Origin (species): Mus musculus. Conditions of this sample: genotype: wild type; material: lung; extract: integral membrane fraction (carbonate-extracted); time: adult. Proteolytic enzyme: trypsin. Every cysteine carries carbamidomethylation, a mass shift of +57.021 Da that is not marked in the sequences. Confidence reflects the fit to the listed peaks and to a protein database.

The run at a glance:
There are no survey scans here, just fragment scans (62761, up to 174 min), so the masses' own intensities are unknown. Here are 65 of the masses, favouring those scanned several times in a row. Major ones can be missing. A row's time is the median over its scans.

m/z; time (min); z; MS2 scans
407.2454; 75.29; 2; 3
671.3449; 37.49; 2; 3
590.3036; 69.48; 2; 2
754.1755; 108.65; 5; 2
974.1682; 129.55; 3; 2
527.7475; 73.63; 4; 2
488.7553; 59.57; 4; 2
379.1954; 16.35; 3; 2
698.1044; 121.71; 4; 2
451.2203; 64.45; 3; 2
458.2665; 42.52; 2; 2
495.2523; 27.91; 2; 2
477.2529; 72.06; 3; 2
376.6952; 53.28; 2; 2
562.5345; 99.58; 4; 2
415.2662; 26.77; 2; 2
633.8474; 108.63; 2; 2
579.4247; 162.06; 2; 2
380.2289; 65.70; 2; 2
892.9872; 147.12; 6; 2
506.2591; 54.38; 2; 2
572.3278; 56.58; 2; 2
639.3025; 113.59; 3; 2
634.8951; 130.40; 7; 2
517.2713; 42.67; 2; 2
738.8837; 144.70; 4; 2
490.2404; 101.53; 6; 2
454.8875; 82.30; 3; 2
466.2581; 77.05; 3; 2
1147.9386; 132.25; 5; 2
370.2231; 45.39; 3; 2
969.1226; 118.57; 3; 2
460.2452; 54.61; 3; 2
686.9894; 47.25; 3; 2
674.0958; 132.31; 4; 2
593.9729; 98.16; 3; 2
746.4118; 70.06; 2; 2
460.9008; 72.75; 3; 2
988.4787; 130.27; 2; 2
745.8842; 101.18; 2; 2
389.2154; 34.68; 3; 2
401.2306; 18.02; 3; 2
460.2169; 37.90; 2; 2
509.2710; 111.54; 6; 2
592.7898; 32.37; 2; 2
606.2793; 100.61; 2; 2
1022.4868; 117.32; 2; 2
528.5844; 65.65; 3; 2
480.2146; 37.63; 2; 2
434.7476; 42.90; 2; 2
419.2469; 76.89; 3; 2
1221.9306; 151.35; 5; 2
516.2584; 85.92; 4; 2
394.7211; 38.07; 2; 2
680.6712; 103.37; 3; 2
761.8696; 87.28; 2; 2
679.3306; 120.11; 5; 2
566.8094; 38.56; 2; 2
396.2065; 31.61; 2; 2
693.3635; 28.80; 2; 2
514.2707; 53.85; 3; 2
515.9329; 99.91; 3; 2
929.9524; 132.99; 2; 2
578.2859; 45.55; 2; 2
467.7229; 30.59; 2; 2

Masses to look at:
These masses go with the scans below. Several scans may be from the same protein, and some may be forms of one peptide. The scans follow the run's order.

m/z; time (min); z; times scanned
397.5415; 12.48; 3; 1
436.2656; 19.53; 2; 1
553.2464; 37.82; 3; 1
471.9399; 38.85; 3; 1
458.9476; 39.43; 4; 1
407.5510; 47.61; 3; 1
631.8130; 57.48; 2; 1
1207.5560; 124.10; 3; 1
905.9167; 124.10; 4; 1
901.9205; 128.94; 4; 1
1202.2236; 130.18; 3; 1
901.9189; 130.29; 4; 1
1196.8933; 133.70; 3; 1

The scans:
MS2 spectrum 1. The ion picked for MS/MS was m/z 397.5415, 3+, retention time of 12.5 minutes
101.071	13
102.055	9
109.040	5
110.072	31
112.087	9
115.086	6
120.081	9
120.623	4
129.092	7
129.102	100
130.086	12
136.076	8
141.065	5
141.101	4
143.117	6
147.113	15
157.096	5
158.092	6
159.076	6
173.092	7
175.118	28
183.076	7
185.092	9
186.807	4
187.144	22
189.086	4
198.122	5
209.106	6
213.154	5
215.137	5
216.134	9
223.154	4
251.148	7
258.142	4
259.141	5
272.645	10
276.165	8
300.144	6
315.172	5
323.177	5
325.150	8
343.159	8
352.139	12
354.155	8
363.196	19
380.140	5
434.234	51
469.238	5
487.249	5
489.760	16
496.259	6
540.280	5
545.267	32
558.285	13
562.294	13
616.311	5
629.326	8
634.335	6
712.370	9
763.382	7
Interpreted peaks:
- 175.118: y_1 +R
- 276.165: y_2 +T
- 363.196: y_3 +S
- 434.234: y_4 +A
- 562.294: y_5 +Q
- 216.134: b_2 +SK
- 157.096: b_3++ +P
- 487.249: b_5 +SS
- 558.285: b_6 +A
- 629.326: b_7 +A
- 158.092: y_1-NH3
- 259.141: y_2-NH3
- 209.106: y_4-NH3++
- 545.267: y_5-NH3
- 272.645: y_5-H2O++
- 616.311: y_6-NH3
- 198.122: b_2-H2O
- 469.238: b_5-H2O
- 540.280: b_6-H2O
- 343.159: int. PSSA
- 101.071: Q immonium
- 112.087: R-NH3 immonium
Assignment: SKPSSAAQASTR (secure, 98%)

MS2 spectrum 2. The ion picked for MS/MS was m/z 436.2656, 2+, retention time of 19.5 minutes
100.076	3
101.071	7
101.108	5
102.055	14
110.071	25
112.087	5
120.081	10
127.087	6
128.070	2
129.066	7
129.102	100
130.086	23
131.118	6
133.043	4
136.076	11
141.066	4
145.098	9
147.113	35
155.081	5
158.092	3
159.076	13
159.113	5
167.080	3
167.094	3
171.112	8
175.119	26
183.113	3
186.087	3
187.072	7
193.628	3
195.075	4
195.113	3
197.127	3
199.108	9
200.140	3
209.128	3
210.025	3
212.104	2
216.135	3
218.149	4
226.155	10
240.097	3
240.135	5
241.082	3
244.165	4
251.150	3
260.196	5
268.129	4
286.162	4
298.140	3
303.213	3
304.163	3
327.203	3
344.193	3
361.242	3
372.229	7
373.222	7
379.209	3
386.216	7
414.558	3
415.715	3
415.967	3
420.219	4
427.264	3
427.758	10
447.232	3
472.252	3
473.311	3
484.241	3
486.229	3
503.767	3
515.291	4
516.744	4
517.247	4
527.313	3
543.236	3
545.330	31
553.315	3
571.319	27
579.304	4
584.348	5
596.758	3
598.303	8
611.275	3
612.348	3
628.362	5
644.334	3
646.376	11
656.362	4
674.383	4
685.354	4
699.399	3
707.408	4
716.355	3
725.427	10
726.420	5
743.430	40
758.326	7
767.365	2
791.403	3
Interpreted peaks:
- 147.113: y_1 +K
- 260.196: y_2 +L
- 361.242: y_3 +T
- 545.330: y_5 +PS
- 646.376: y_6 +T
- 743.430: y_7 +P
- 226.155: b_2 +KP
- 327.203: b_3 +T
- 129.102: y_1-H2O
- 130.086: y_1-NH3
- 527.313: y_5-H2O
- 628.362: y_6-H2O
- 209.128: b_2-NH3
- 707.408: b_7-H2O
- 101.108: a_1
- 427.264: parent-H2O++
- 484.241: int. PTPST
Assignment: KPTPSTLK (secure, 99%)

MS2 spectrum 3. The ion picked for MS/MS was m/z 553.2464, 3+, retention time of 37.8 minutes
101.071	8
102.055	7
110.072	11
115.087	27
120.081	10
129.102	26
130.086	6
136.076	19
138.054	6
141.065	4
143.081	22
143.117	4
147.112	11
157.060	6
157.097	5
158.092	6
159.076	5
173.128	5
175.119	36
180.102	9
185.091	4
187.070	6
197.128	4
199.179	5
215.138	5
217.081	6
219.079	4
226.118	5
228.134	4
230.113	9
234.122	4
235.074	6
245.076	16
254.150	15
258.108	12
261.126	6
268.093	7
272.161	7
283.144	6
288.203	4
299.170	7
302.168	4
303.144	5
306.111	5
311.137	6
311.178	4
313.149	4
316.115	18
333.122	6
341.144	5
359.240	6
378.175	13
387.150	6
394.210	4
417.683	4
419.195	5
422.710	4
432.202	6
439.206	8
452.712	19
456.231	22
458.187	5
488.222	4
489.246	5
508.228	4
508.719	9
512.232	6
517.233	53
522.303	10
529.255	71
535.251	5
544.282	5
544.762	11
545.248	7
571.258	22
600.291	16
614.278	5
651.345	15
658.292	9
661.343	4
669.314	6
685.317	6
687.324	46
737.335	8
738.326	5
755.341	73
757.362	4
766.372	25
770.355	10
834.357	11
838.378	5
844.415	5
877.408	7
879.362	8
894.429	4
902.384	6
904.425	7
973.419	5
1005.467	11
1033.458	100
Interpreted peaks:
- 175.119: y_1 +R
- 456.231: y_4 +GSH
- 571.258: y_5 +N(deam)
- 658.292: y_6 +S
- 755.341: y_7 +P
- 378.175: y_7++
- 902.384: y_8 +M(ox)
- 973.419: y_9 +A
- 143.081: b_2 +AA
- 258.108: b_3 +D
- 387.150: b_4 +E
- 458.187: b_5 +A
- 685.317: b_7 +LN
- 158.092: y_1-NH3
- 439.206: y_4-NH3
- 737.335: y_7-H2O
- 838.378: y_8-CH4SO
- 115.087: a_2
- 230.113: a_3
- 299.170: int. ALN
- 316.115: int. ADE
- 333.122: int. NAM(ox)
- 102.055: E immonium
- 110.072: H immonium
Assignment: AADEALNAM(ox)PSN(deam)GSHR (secure, 99%)

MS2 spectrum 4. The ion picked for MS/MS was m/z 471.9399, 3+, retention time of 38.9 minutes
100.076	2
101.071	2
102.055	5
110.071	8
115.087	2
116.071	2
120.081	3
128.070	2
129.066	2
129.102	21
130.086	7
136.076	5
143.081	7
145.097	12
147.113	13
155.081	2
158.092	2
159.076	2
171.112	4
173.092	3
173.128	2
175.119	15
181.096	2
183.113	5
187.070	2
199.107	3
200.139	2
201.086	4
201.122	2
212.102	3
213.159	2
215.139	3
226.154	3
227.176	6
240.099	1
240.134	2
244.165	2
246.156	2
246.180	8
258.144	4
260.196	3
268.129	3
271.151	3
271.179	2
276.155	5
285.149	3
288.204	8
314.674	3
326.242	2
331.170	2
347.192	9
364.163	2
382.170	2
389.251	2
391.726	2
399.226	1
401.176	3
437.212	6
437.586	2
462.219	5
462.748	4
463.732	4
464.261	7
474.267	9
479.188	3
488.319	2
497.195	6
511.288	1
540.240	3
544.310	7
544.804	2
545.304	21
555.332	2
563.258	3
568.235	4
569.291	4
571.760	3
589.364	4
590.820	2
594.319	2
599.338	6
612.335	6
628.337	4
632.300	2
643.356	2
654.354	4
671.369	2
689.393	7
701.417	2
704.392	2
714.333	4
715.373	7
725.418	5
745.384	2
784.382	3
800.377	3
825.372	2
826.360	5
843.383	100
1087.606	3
Interpreted peaks: none made
Assignment: unassigned

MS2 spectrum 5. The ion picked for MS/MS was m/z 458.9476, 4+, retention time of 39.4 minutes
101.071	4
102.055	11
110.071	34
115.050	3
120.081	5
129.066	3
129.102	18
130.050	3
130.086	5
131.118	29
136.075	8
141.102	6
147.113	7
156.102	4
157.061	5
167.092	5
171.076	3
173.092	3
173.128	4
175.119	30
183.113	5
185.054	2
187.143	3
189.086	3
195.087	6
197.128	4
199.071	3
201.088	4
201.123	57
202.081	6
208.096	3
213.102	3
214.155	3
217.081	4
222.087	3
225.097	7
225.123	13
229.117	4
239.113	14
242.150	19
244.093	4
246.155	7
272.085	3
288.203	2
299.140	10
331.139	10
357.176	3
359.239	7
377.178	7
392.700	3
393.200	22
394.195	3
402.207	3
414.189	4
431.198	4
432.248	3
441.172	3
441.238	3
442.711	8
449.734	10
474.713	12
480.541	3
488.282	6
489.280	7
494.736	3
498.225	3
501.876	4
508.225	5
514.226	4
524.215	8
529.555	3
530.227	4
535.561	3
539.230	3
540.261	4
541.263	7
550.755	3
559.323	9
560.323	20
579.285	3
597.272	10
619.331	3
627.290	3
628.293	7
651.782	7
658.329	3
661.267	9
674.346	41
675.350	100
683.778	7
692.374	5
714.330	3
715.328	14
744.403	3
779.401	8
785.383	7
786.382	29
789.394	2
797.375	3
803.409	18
Interpreted peaks:
- 175.119: y_1 +R
- 377.178: y_3 +SD
- 524.215: y_4 +M(ox)
- 661.267: y_5 +H
- 331.139: y_5++
- 431.198: y_7++ +SL
- 474.713: y_8++ +S
- 539.230: y_9++ +E
- 683.778: y_12++ +SDS
- 501.876: y_13+++ +H
- 535.561: y_14+++ +T
- 229.117: b_2 +DL
- 597.272: y_5-CH4SO
- 299.140: y_5-CH4SO++
- 442.711: y_8-CH4SO++
- 530.227: y_9-H2O++
- 651.782: y_12-CH4SO++
- 201.123: a_2
- 441.172: int. THSD
- 102.055: E immonium
- 110.071: H immonium
Assignment: DLTHSDSESSLHM(ox)SDR (secure, 99%)

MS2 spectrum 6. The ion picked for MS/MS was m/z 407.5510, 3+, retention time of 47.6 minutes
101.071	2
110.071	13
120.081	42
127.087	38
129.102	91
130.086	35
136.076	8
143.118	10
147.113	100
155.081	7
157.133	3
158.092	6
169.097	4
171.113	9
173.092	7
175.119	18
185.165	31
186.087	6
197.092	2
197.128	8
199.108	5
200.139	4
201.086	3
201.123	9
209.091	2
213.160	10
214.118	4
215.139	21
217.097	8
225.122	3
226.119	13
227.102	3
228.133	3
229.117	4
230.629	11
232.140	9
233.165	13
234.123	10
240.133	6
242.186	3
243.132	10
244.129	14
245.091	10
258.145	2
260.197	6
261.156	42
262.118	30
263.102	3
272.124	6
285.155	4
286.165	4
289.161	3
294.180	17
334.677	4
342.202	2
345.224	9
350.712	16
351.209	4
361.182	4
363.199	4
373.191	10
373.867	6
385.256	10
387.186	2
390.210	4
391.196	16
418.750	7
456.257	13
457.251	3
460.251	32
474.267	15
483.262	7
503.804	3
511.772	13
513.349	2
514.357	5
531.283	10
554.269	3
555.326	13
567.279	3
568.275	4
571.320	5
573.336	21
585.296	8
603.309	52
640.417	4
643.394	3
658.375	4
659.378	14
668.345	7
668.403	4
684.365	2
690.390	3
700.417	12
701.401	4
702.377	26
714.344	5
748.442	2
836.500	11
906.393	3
Interpreted peaks:
- 175.119: y_1 +R
- 345.224: y_3 +AV
- 460.251: y_4 +D
- 230.629: y_4++
- 531.283: y_5 +A
- 668.345: y_6 +H
- 334.677: y_6++
- 483.262: y_9++ +PSL
- 511.772: y_10++ +G
- 373.867: y_11+++ +P
- 199.108: b_2 +TP
- 158.092: y_1-NH3
- 171.113: a_2
- 228.133: a_3
- 110.071: H immonium
Assignment: TPGPSLHADAVR (probable, 90%)

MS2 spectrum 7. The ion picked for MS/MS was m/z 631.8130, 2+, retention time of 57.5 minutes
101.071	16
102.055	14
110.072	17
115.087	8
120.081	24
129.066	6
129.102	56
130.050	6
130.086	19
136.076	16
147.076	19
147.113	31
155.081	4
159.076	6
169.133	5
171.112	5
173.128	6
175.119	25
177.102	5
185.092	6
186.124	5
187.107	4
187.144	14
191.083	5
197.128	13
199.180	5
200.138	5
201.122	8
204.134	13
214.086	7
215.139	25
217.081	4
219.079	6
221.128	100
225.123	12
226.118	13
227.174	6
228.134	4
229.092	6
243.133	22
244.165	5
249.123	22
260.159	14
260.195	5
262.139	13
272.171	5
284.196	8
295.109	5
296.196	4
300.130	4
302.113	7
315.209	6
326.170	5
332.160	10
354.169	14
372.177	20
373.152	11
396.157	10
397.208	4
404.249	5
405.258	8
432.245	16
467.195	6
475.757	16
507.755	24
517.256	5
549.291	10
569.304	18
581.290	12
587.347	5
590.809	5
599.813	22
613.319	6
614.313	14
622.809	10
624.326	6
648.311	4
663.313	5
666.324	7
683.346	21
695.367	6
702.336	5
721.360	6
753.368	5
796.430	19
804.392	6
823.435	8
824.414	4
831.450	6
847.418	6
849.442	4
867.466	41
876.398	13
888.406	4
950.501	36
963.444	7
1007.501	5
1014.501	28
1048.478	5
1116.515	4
Interpreted peaks:
- 147.113: y_1 +K
- 262.139: y_2 +D
- 432.245: y_4 +GL
- 569.304: y_5 +H
- 683.346: y_6 +N
- 796.430: y_7 +L
- 867.466: y_8 +A
- 1014.501: y_9 +M(ox)
- 507.755: y_9++
- 581.290: y_10++ +F
- 249.123: b_2 +TF
- 396.157: b_3 +M(ox)
- 467.195: b_4 +A
- 888.406: b_8
- 1116.515: b_10 +LD
- 129.102: y_1-H2O
- 130.086: y_1-NH3
- 666.324: y_6-NH3
- 950.501: y_9-CH4SO
- 475.757: y_9-CH4SO++
- 549.291: y_10-CH4SO++
- 332.160: b_3-CH4SO
- 221.128: a_2
- 599.813: parent-CH4SO++
- 622.809: parent-H2O++
- 110.072: H immonium
- 120.081: F immonium
Assignment: TFM(ox)ALNHGLDK (secure, 99%)

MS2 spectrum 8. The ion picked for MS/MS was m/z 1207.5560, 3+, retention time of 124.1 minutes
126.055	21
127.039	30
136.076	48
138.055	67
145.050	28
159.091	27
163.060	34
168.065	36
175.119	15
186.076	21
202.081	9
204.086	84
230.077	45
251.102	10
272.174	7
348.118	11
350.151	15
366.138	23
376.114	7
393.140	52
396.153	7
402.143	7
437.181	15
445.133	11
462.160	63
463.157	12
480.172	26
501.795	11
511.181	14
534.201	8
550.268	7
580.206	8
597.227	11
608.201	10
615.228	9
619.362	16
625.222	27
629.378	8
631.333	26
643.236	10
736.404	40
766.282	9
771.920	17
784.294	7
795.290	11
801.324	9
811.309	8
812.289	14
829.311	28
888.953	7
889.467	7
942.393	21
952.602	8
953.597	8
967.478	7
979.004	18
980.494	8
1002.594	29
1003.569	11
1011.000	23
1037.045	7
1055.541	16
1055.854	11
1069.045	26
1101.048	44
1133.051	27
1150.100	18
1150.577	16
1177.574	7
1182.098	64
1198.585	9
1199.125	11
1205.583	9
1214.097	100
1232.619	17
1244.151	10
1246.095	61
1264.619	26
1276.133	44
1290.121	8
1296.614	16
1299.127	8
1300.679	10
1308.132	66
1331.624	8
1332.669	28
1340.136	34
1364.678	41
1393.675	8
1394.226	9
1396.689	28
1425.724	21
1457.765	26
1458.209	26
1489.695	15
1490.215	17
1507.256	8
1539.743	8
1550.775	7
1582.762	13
Interpreted peaks:
- 175.119: y_1 +R
- 619.362: y_5
- 1002.594: y_8 +NIR
- 501.795: y_8++
- 631.333: y_11++ +SGD
- 736.404: y_13++ +PI
- 771.920: y_14++ +A
- 888.953: y_16++ +SM(ox)
- 1011.000: y_18++ +PM(ox)
- 1133.051: y_20++ +PM(ox)
- 1246.095: y_22++ +PE
- 1296.614: y_23++ +T
- 1340.136: y_24++ +S
- 1396.689: y_25++ +L
- 1489.695: y_26++ +W
- 230.077: b_2 +ND
- 393.140: b_3 +Y
- 480.172: b_4 +S
- 643.236: b_5 +Y
- 829.311: b_6 +W
- 942.393: b_7 +L
- 979.004: y_18-CH4SO++
- 1101.048: y_20-CH4SO++
- 1214.097: y_22-CH4SO++
- 1264.619: y_23-CH4SO++
- 1308.132: y_24-CH4SO++
- 1331.624: y_24-NH3++
- 1364.678: y_25-CH4SO++
- 376.114: b_3-NH3
- 462.160: b_4-H2O
- 625.222: b_5-H2O
- 811.309: b_6-H2O
- 812.289: b_6-NH3
- 202.081: a_2
- 801.324: a_6
- 437.181: int. SYW
- 550.268: int. SYWL
- 136.076: Y immonium
- 159.091: W immonium
Assignment: NDYSYWLSTPEPM(ox)PM(ox)SM(ox)APISGDNIRPFISR (uncertain, 40%) or NDYSYWLSTPEPM(ox)P(ox)MSM(ox)APISGDNIRPFISR (outside chance, 15%) or NDYSYWLSTPEP(ox)MPM(ox)SM(ox)APISGDNIRPFISR (outside chance, 10%) or something else (outside chance, 35%)

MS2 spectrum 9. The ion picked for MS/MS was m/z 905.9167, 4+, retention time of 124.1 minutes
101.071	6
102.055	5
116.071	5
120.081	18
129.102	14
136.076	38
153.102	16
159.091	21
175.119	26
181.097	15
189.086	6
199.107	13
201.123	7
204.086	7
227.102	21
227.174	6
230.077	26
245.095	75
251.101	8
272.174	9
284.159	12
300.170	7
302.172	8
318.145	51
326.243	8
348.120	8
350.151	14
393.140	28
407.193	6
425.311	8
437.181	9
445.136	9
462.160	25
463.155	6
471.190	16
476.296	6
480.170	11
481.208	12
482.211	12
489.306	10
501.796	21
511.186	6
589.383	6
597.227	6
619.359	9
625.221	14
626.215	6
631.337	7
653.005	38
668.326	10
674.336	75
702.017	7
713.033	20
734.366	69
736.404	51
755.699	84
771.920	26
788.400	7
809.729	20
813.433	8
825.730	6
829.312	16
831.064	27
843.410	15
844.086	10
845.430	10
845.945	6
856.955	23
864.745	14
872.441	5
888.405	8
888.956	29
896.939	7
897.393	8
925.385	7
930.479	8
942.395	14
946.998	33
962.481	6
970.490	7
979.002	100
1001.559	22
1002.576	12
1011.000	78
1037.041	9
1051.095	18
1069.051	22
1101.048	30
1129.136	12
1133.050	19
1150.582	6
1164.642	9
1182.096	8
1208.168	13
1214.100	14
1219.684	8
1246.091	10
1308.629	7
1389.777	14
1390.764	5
Interpreted peaks:
- 175.119: y_1 +R
- 619.359: y_5
- 1002.576: y_8 +NIR
- 501.796: y_8++
- 631.337: y_11++ +SGD
- 736.404: y_13++ +PI
- 771.920: y_14++ +A
- 962.481: y_17++ +MSM(diox)
- 1011.000: y_18++ +P
- 674.336: y_18+++
- 1133.050: y_20++ +PM(ox)
- 755.699: y_20+++
- 1246.091: y_22++ +PE
- 831.064: y_22+++
- 864.745: y_23+++ +T
- 230.077: b_2 +ND
- 393.140: b_3 +Y
- 480.170: b_4 +S
- 829.312: b_6 +YW
- 942.395: b_7 +L
- 1101.048: y_20-CH4SO++
- 1214.100: y_22-CH4SO++
- 462.160: b_4-H2O
- 625.221: b_5-H2O
- 284.159: int. LST-H2O
- 302.172: int. LST
- 437.181: int. SYW
- 471.190: int. PEPM(ox)
- 102.055: E immonium
- 120.081: F immonium
- 136.076: Y immonium
- 159.091: W immonium
Assignment: NDYSYWLSTPEPM(ox)PMSM(diox)APISGDNIRPFISR (uncertain, 60%) or NDYSYWLSTPEP(ox)MPMSM(diox)APISGDNIRPFISR (outside chance, 15%) or NDYSYWLSTPEPM(ox)PM(diox)SMAPISGDNIRPFISR (outside chance, 10%) or something else (outside chance, 15%)

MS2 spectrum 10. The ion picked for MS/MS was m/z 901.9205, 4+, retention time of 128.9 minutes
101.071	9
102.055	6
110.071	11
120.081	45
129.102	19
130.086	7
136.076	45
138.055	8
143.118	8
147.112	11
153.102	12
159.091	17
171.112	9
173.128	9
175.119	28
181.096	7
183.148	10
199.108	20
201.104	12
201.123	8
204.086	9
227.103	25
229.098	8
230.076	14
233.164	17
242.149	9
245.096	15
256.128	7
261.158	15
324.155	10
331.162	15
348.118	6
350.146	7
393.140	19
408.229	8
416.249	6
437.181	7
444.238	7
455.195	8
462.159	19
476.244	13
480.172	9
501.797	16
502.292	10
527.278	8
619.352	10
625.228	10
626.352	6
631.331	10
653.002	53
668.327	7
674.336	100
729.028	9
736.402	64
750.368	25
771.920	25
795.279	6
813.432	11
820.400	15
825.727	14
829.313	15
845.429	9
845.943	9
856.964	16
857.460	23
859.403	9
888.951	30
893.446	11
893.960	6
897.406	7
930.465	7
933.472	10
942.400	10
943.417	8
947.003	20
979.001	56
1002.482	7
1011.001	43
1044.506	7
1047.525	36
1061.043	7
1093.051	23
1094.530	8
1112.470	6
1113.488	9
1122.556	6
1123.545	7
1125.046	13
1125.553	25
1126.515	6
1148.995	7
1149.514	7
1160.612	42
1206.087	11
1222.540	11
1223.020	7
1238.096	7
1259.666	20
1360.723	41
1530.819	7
Interpreted peaks:
- 175.119: y_1 +R
- 619.352: y_5
- 501.797: y_8++ +NIR
- 631.331: y_11++ +SGD
- 736.402: y_13++ +PI
- 771.920: y_14++ +A
- 845.429: y_15++ +M(ox)
- 888.951: y_16++ +S
- 1011.001: y_18++ +PM(ox)
- 674.336: y_18+++
- 1125.046: y_20++ +PM
- 750.368: y_20+++
- 1238.096: y_22++ +PE
- 825.727: y_22+++
- 859.403: y_23+++ +T
- 230.076: b_2 +ND
- 393.140: b_3 +Y
- 480.172: b_4 +S
- 829.313: b_6 +YW
- 942.400: b_7 +L
- 979.001: y_18-CH4SO++
- 1002.482: y_18-NH3++
- 1093.051: y_20-CH4SO++
- 1206.087: y_22-CH4SO++
- 462.159: b_4-H2O
- 625.228: b_5-H2O
- 1112.470: b_9-H2O
- 897.406: parent-H2O++++
- 171.112: int. TP-CO
- 173.128: int. LS-CO
- 181.096: int. TP-H2O
- 199.108: int. TP
- 201.104: int. PM-CO
- 201.123: int. LS
- 227.103: int. PE
- 229.098: int. PM
- 233.164: int. FI-CO
- 245.096: int. PM(ox)
- 261.158: int. FI
- 324.155: int. PEP
- 437.181: int. SYW
- 455.195: int. PEPM
- 102.055: E immonium
- 120.081: F immonium
- 136.076: Y immonium
- 159.091: W immonium
- 1125.553: y_20++ isotope
Assignment: NDYSYWLSTPEPMPM(ox)SM(ox)APISGDNIRPFISR (secure, 98%)

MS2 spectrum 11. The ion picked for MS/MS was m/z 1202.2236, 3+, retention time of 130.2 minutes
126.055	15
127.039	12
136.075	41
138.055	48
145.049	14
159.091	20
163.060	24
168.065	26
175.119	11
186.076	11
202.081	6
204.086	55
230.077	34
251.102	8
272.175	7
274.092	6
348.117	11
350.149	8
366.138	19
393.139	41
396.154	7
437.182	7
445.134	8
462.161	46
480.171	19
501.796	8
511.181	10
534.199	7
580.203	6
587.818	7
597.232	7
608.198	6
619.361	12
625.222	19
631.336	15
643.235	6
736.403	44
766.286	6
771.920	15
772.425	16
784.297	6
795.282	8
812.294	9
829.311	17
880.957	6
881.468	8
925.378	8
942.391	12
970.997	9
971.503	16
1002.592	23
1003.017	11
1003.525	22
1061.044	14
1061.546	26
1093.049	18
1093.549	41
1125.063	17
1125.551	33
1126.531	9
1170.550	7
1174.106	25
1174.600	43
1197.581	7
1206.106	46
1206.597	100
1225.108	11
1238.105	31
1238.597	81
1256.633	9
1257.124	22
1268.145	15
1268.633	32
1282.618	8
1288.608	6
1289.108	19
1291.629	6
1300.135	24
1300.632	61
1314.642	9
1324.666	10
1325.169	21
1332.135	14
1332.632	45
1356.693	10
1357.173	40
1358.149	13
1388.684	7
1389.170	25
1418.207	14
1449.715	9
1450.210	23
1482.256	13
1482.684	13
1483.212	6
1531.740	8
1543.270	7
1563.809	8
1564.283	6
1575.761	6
Same neutral mass as scan 10, in a different charge state. A modification may sit on another residue here, which would move the fragments between the two sites. Shared peaks include that scan's b_7, y_1, y_5, y_8++, y_11++, y_13++, y_14++ and y_22++.
Interpreted peaks:
- 175.119: y_1 +R
- 619.361: y_5
- 1002.592: y_8 +NIR
- 501.796: y_8++
- 587.818: y_10++ +GD
- 631.336: y_11++ +S
- 736.403: y_13++ +PI
- 771.920: y_14++ +A
- 880.957: y_16++ +SM
- 1238.105: y_22++
- 1288.608: y_23++ +T
- 1332.135: y_24++ +S
- 1388.684: y_25++ +L
- 230.077: b_2 +ND
- 393.139: b_3 +Y
- 480.171: b_4 +S
- 643.235: b_5 +Y
- 829.311: b_6 +W
- 942.391: b_7 +L
- 1300.135: y_24-CH4SO++
- 462.161: b_4-H2O
- 625.222: b_5-H2O
- 812.294: b_6-NH3
- 925.378: b_7-NH3
- 202.081: a_2
- 437.182: int. SYW
- 136.075: Y immonium
- 159.091: W immonium
- 772.425: y_14++ isotope
- 1238.597: y_22++ isotope
- 1300.632: y_24-CH4SO++ isotope
Assignment: NDYSYWLSTPEPM(ox)PM(ox)SMAPISGDNIRPFISR (probable, 85%) or NDYSYWLSTPEPM(ox)PMSM(ox)APISGDNIRPFISR (outside chance, 10%)

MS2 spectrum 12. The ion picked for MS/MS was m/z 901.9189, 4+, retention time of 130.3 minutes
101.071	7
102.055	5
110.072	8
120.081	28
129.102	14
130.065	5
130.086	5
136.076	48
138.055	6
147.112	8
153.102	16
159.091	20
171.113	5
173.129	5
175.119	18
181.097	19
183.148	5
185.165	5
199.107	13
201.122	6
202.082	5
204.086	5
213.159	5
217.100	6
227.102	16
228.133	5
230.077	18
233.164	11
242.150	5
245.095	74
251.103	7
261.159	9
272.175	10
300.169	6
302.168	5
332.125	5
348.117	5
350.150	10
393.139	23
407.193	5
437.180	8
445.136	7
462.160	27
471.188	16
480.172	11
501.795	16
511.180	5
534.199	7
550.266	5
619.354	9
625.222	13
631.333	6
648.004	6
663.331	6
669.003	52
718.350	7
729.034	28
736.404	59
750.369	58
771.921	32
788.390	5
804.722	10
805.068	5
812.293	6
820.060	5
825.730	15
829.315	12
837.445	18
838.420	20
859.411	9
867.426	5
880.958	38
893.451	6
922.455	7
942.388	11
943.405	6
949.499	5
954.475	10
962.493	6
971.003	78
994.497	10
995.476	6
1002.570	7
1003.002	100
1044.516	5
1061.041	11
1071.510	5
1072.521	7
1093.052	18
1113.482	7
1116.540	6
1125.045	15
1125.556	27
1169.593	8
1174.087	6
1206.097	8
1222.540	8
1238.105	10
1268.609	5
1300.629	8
The same neutral mass as scan 11, at another charge and at about the same time. Recurring here: that scan's b_6, y_1, y_5, y_8++, y_11++, y_13++, y_14++ and y_16++.
Interpreted peaks:
- 175.119: y_1 +R
- 619.354: y_5
- 501.795: y_8++ +NIR
- 631.333: y_11++ +SGD
- 736.404: y_13++ +PI
- 771.921: y_14++ +A
- 837.445: y_15++ +M
- 880.958: y_16++ +S
- 954.475: y_17++ +M(ox)
- 1003.002: y_18++ +P
- 669.003: y_18+++
- 1125.045: y_20++ +PM(ox)
- 750.369: y_20+++
- 825.730: y_22+++ +PE
- 859.411: y_23+++ +T
- 1071.510: y_28+++
- 230.077: b_2 +ND
- 393.139: b_3 +Y
- 480.172: b_4 +S
- 829.315: b_6 +YW
- 971.003: y_18-CH4SO++
- 994.497: y_18-NH3++
- 1093.052: y_20-CH4SO++
- 1116.540: y_20-NH3++
- 462.160: b_4-H2O
- 625.222: b_5-H2O
- 812.293: b_6-NH3
- 202.082: a_2
- 171.113: int. TP-CO
- 173.129: int. LS-CO
- 181.097: int. TP-H2O
- 199.107: int. TP
- 201.122: int. LS
- 217.100: int. PM(ox)-CO
- 227.102: int. PE
- 228.133: int. NI
- 233.164: int. FI-CO
- 245.095: int. PM(ox)
- 251.103: int. YS
- 261.159: int. FI
- 272.175: int. WL-CO
- 300.169: int. WL
- 302.168: int. LST
- 332.125: int. PM(ox)S
- 350.150: int. YW
- 437.180: int. SYW
- 471.188: int. PEPM(ox)
- 550.266: int. SYWL
- 102.055: E immonium
- 120.081: F immonium
- 136.076: Y immonium
- 159.091: W immonium
Assignment: NDYSYWLSTPEPM(ox)PM(ox)SMAPISGDNIRPFISR (secure, 99%)

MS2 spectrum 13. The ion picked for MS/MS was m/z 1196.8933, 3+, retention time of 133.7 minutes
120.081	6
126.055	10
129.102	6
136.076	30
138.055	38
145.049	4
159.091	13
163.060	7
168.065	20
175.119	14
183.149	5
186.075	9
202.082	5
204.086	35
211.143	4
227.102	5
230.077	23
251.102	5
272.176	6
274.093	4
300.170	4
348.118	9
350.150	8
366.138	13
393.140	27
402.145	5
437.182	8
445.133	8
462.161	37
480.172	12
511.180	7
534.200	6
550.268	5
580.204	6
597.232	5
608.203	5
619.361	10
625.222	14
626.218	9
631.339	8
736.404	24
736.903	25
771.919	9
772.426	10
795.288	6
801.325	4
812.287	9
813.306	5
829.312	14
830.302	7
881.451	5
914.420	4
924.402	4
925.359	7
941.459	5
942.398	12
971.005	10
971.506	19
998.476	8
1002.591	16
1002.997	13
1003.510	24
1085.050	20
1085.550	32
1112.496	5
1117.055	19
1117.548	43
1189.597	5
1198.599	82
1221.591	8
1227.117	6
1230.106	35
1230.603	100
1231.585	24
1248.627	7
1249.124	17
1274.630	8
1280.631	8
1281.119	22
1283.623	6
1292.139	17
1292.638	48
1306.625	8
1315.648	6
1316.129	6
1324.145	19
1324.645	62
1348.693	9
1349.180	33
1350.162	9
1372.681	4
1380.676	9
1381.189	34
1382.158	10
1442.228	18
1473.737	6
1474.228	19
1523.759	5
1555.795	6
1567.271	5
Interpreted peaks:
- 175.119: y_1 +R
- 619.361: y_5
- 1002.591: y_8 +NIR
- 631.339: y_11++ +SGD
- 736.404: y_13++ +PI
- 771.919: y_14++ +A
- 1002.997: y_18++
- 1117.055: y_20++ +PM
- 1230.106: y_22++ +PE
- 1280.631: y_23++ +T
- 1324.145: y_24++ +S
- 1380.676: y_25++ +L
- 1473.737: y_26++ +W
- 230.077: b_2 +ND
- 393.140: b_3 +Y
- 480.172: b_4 +S
- 829.312: b_6 +YW
- 942.398: b_7 +L
- 971.005: y_18-CH4SO++
- 1085.050: y_20-CH4SO++
- 1221.591: y_22-NH3++
- 1248.627: y_23-CH4SO++
- 1292.139: y_24-CH4SO++
- 1315.648: y_24-NH3++
- 462.161: b_4-H2O
- 625.222: b_5-H2O
- 626.218: b_5-NH3
- 812.287: b_6-NH3
- 924.402: b_7-H2O
- 925.359: b_7-NH3
- 202.082: a_2
- 801.325: a_6
- 437.182: int. SYW
- 550.268: int. SYWL
- 120.081: F immonium
- 136.076: Y immonium
- 159.091: W immonium
- 736.903: y_13++ isotope
- 772.426: y_14++ isotope
- 971.506: y_18-CH4SO++ isotope
- 1085.550: y_20-CH4SO++ isotope
- 1117.548: y_20++ isotope
- 1230.603: y_22++ isotope
- 1249.124: y_23-CH4SO++ isotope
- 1292.638: y_24-CH4SO++ isotope
Assignment: NDYSYWLSTPEPMPM(ox)SMAPISGDNIRPFISR (uncertain, 50%) or NDYSYWLSTPEPMPMSM(ox)APISGDNIRPFISR (uncertain, 45%)

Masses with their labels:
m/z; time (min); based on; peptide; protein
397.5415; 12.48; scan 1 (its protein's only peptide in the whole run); SKPSSAAQASTR; Ppp1r9a (rests on one peptide)
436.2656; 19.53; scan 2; KPTPSTLK; Col4a1
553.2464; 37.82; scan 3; AADEALNAM(ox)PSN(deam)GSHR; Stim1
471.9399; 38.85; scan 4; unknown; -
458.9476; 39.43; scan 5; DLTHSDSESSLHM(ox)SDR; Stim1
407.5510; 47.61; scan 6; TPGPSLHADAVR; Pcdhgc3
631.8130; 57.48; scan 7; TFM(ox)ALNHGLDK; Stim1
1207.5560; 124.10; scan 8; NDYSYWLSTPEPM(ox)PM(ox)SM(ox)APISGDNIRPFISR (only a guess); Col4a1, if the peptide is right
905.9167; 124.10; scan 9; NDYSYWLSTPEPM(ox)PMSM(diox)APISGDNIRPFISR (site uncertain); Col4a1
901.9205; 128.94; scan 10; NDYSYWLSTPEPMPM(ox)SM(ox)APISGDNIRPFISR; Col4a1
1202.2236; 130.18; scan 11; NDYSYWLSTPEPM(ox)PM(ox)SMAPISGDNIRPFISR (site uncertain); Col4a1
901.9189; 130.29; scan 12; NDYSYWLSTPEPM(ox)PM(ox)SMAPISGDNIRPFISR; Col4a1
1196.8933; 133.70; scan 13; NDYSYWLSTPEPMPM(ox)SMAPISGDNIRPFISR (site uncertain); Col4a1

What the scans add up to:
- Scans 2, 9, 10, 11, 12 and 13: 2 peptides of Collagen alpha-1(IV) chain (Col4a1, P02463). These scans cover residues 1517-1547 and 1644-1651 of its 1669 residues. Scan 8 may belong here too.
- Scans 3, 5 and 7: 3 peptides of Stromal interaction molecule 1 (Stim1, P70302). These scans cover residues 515-530, 543-558 and 582-592 of its 685 residues.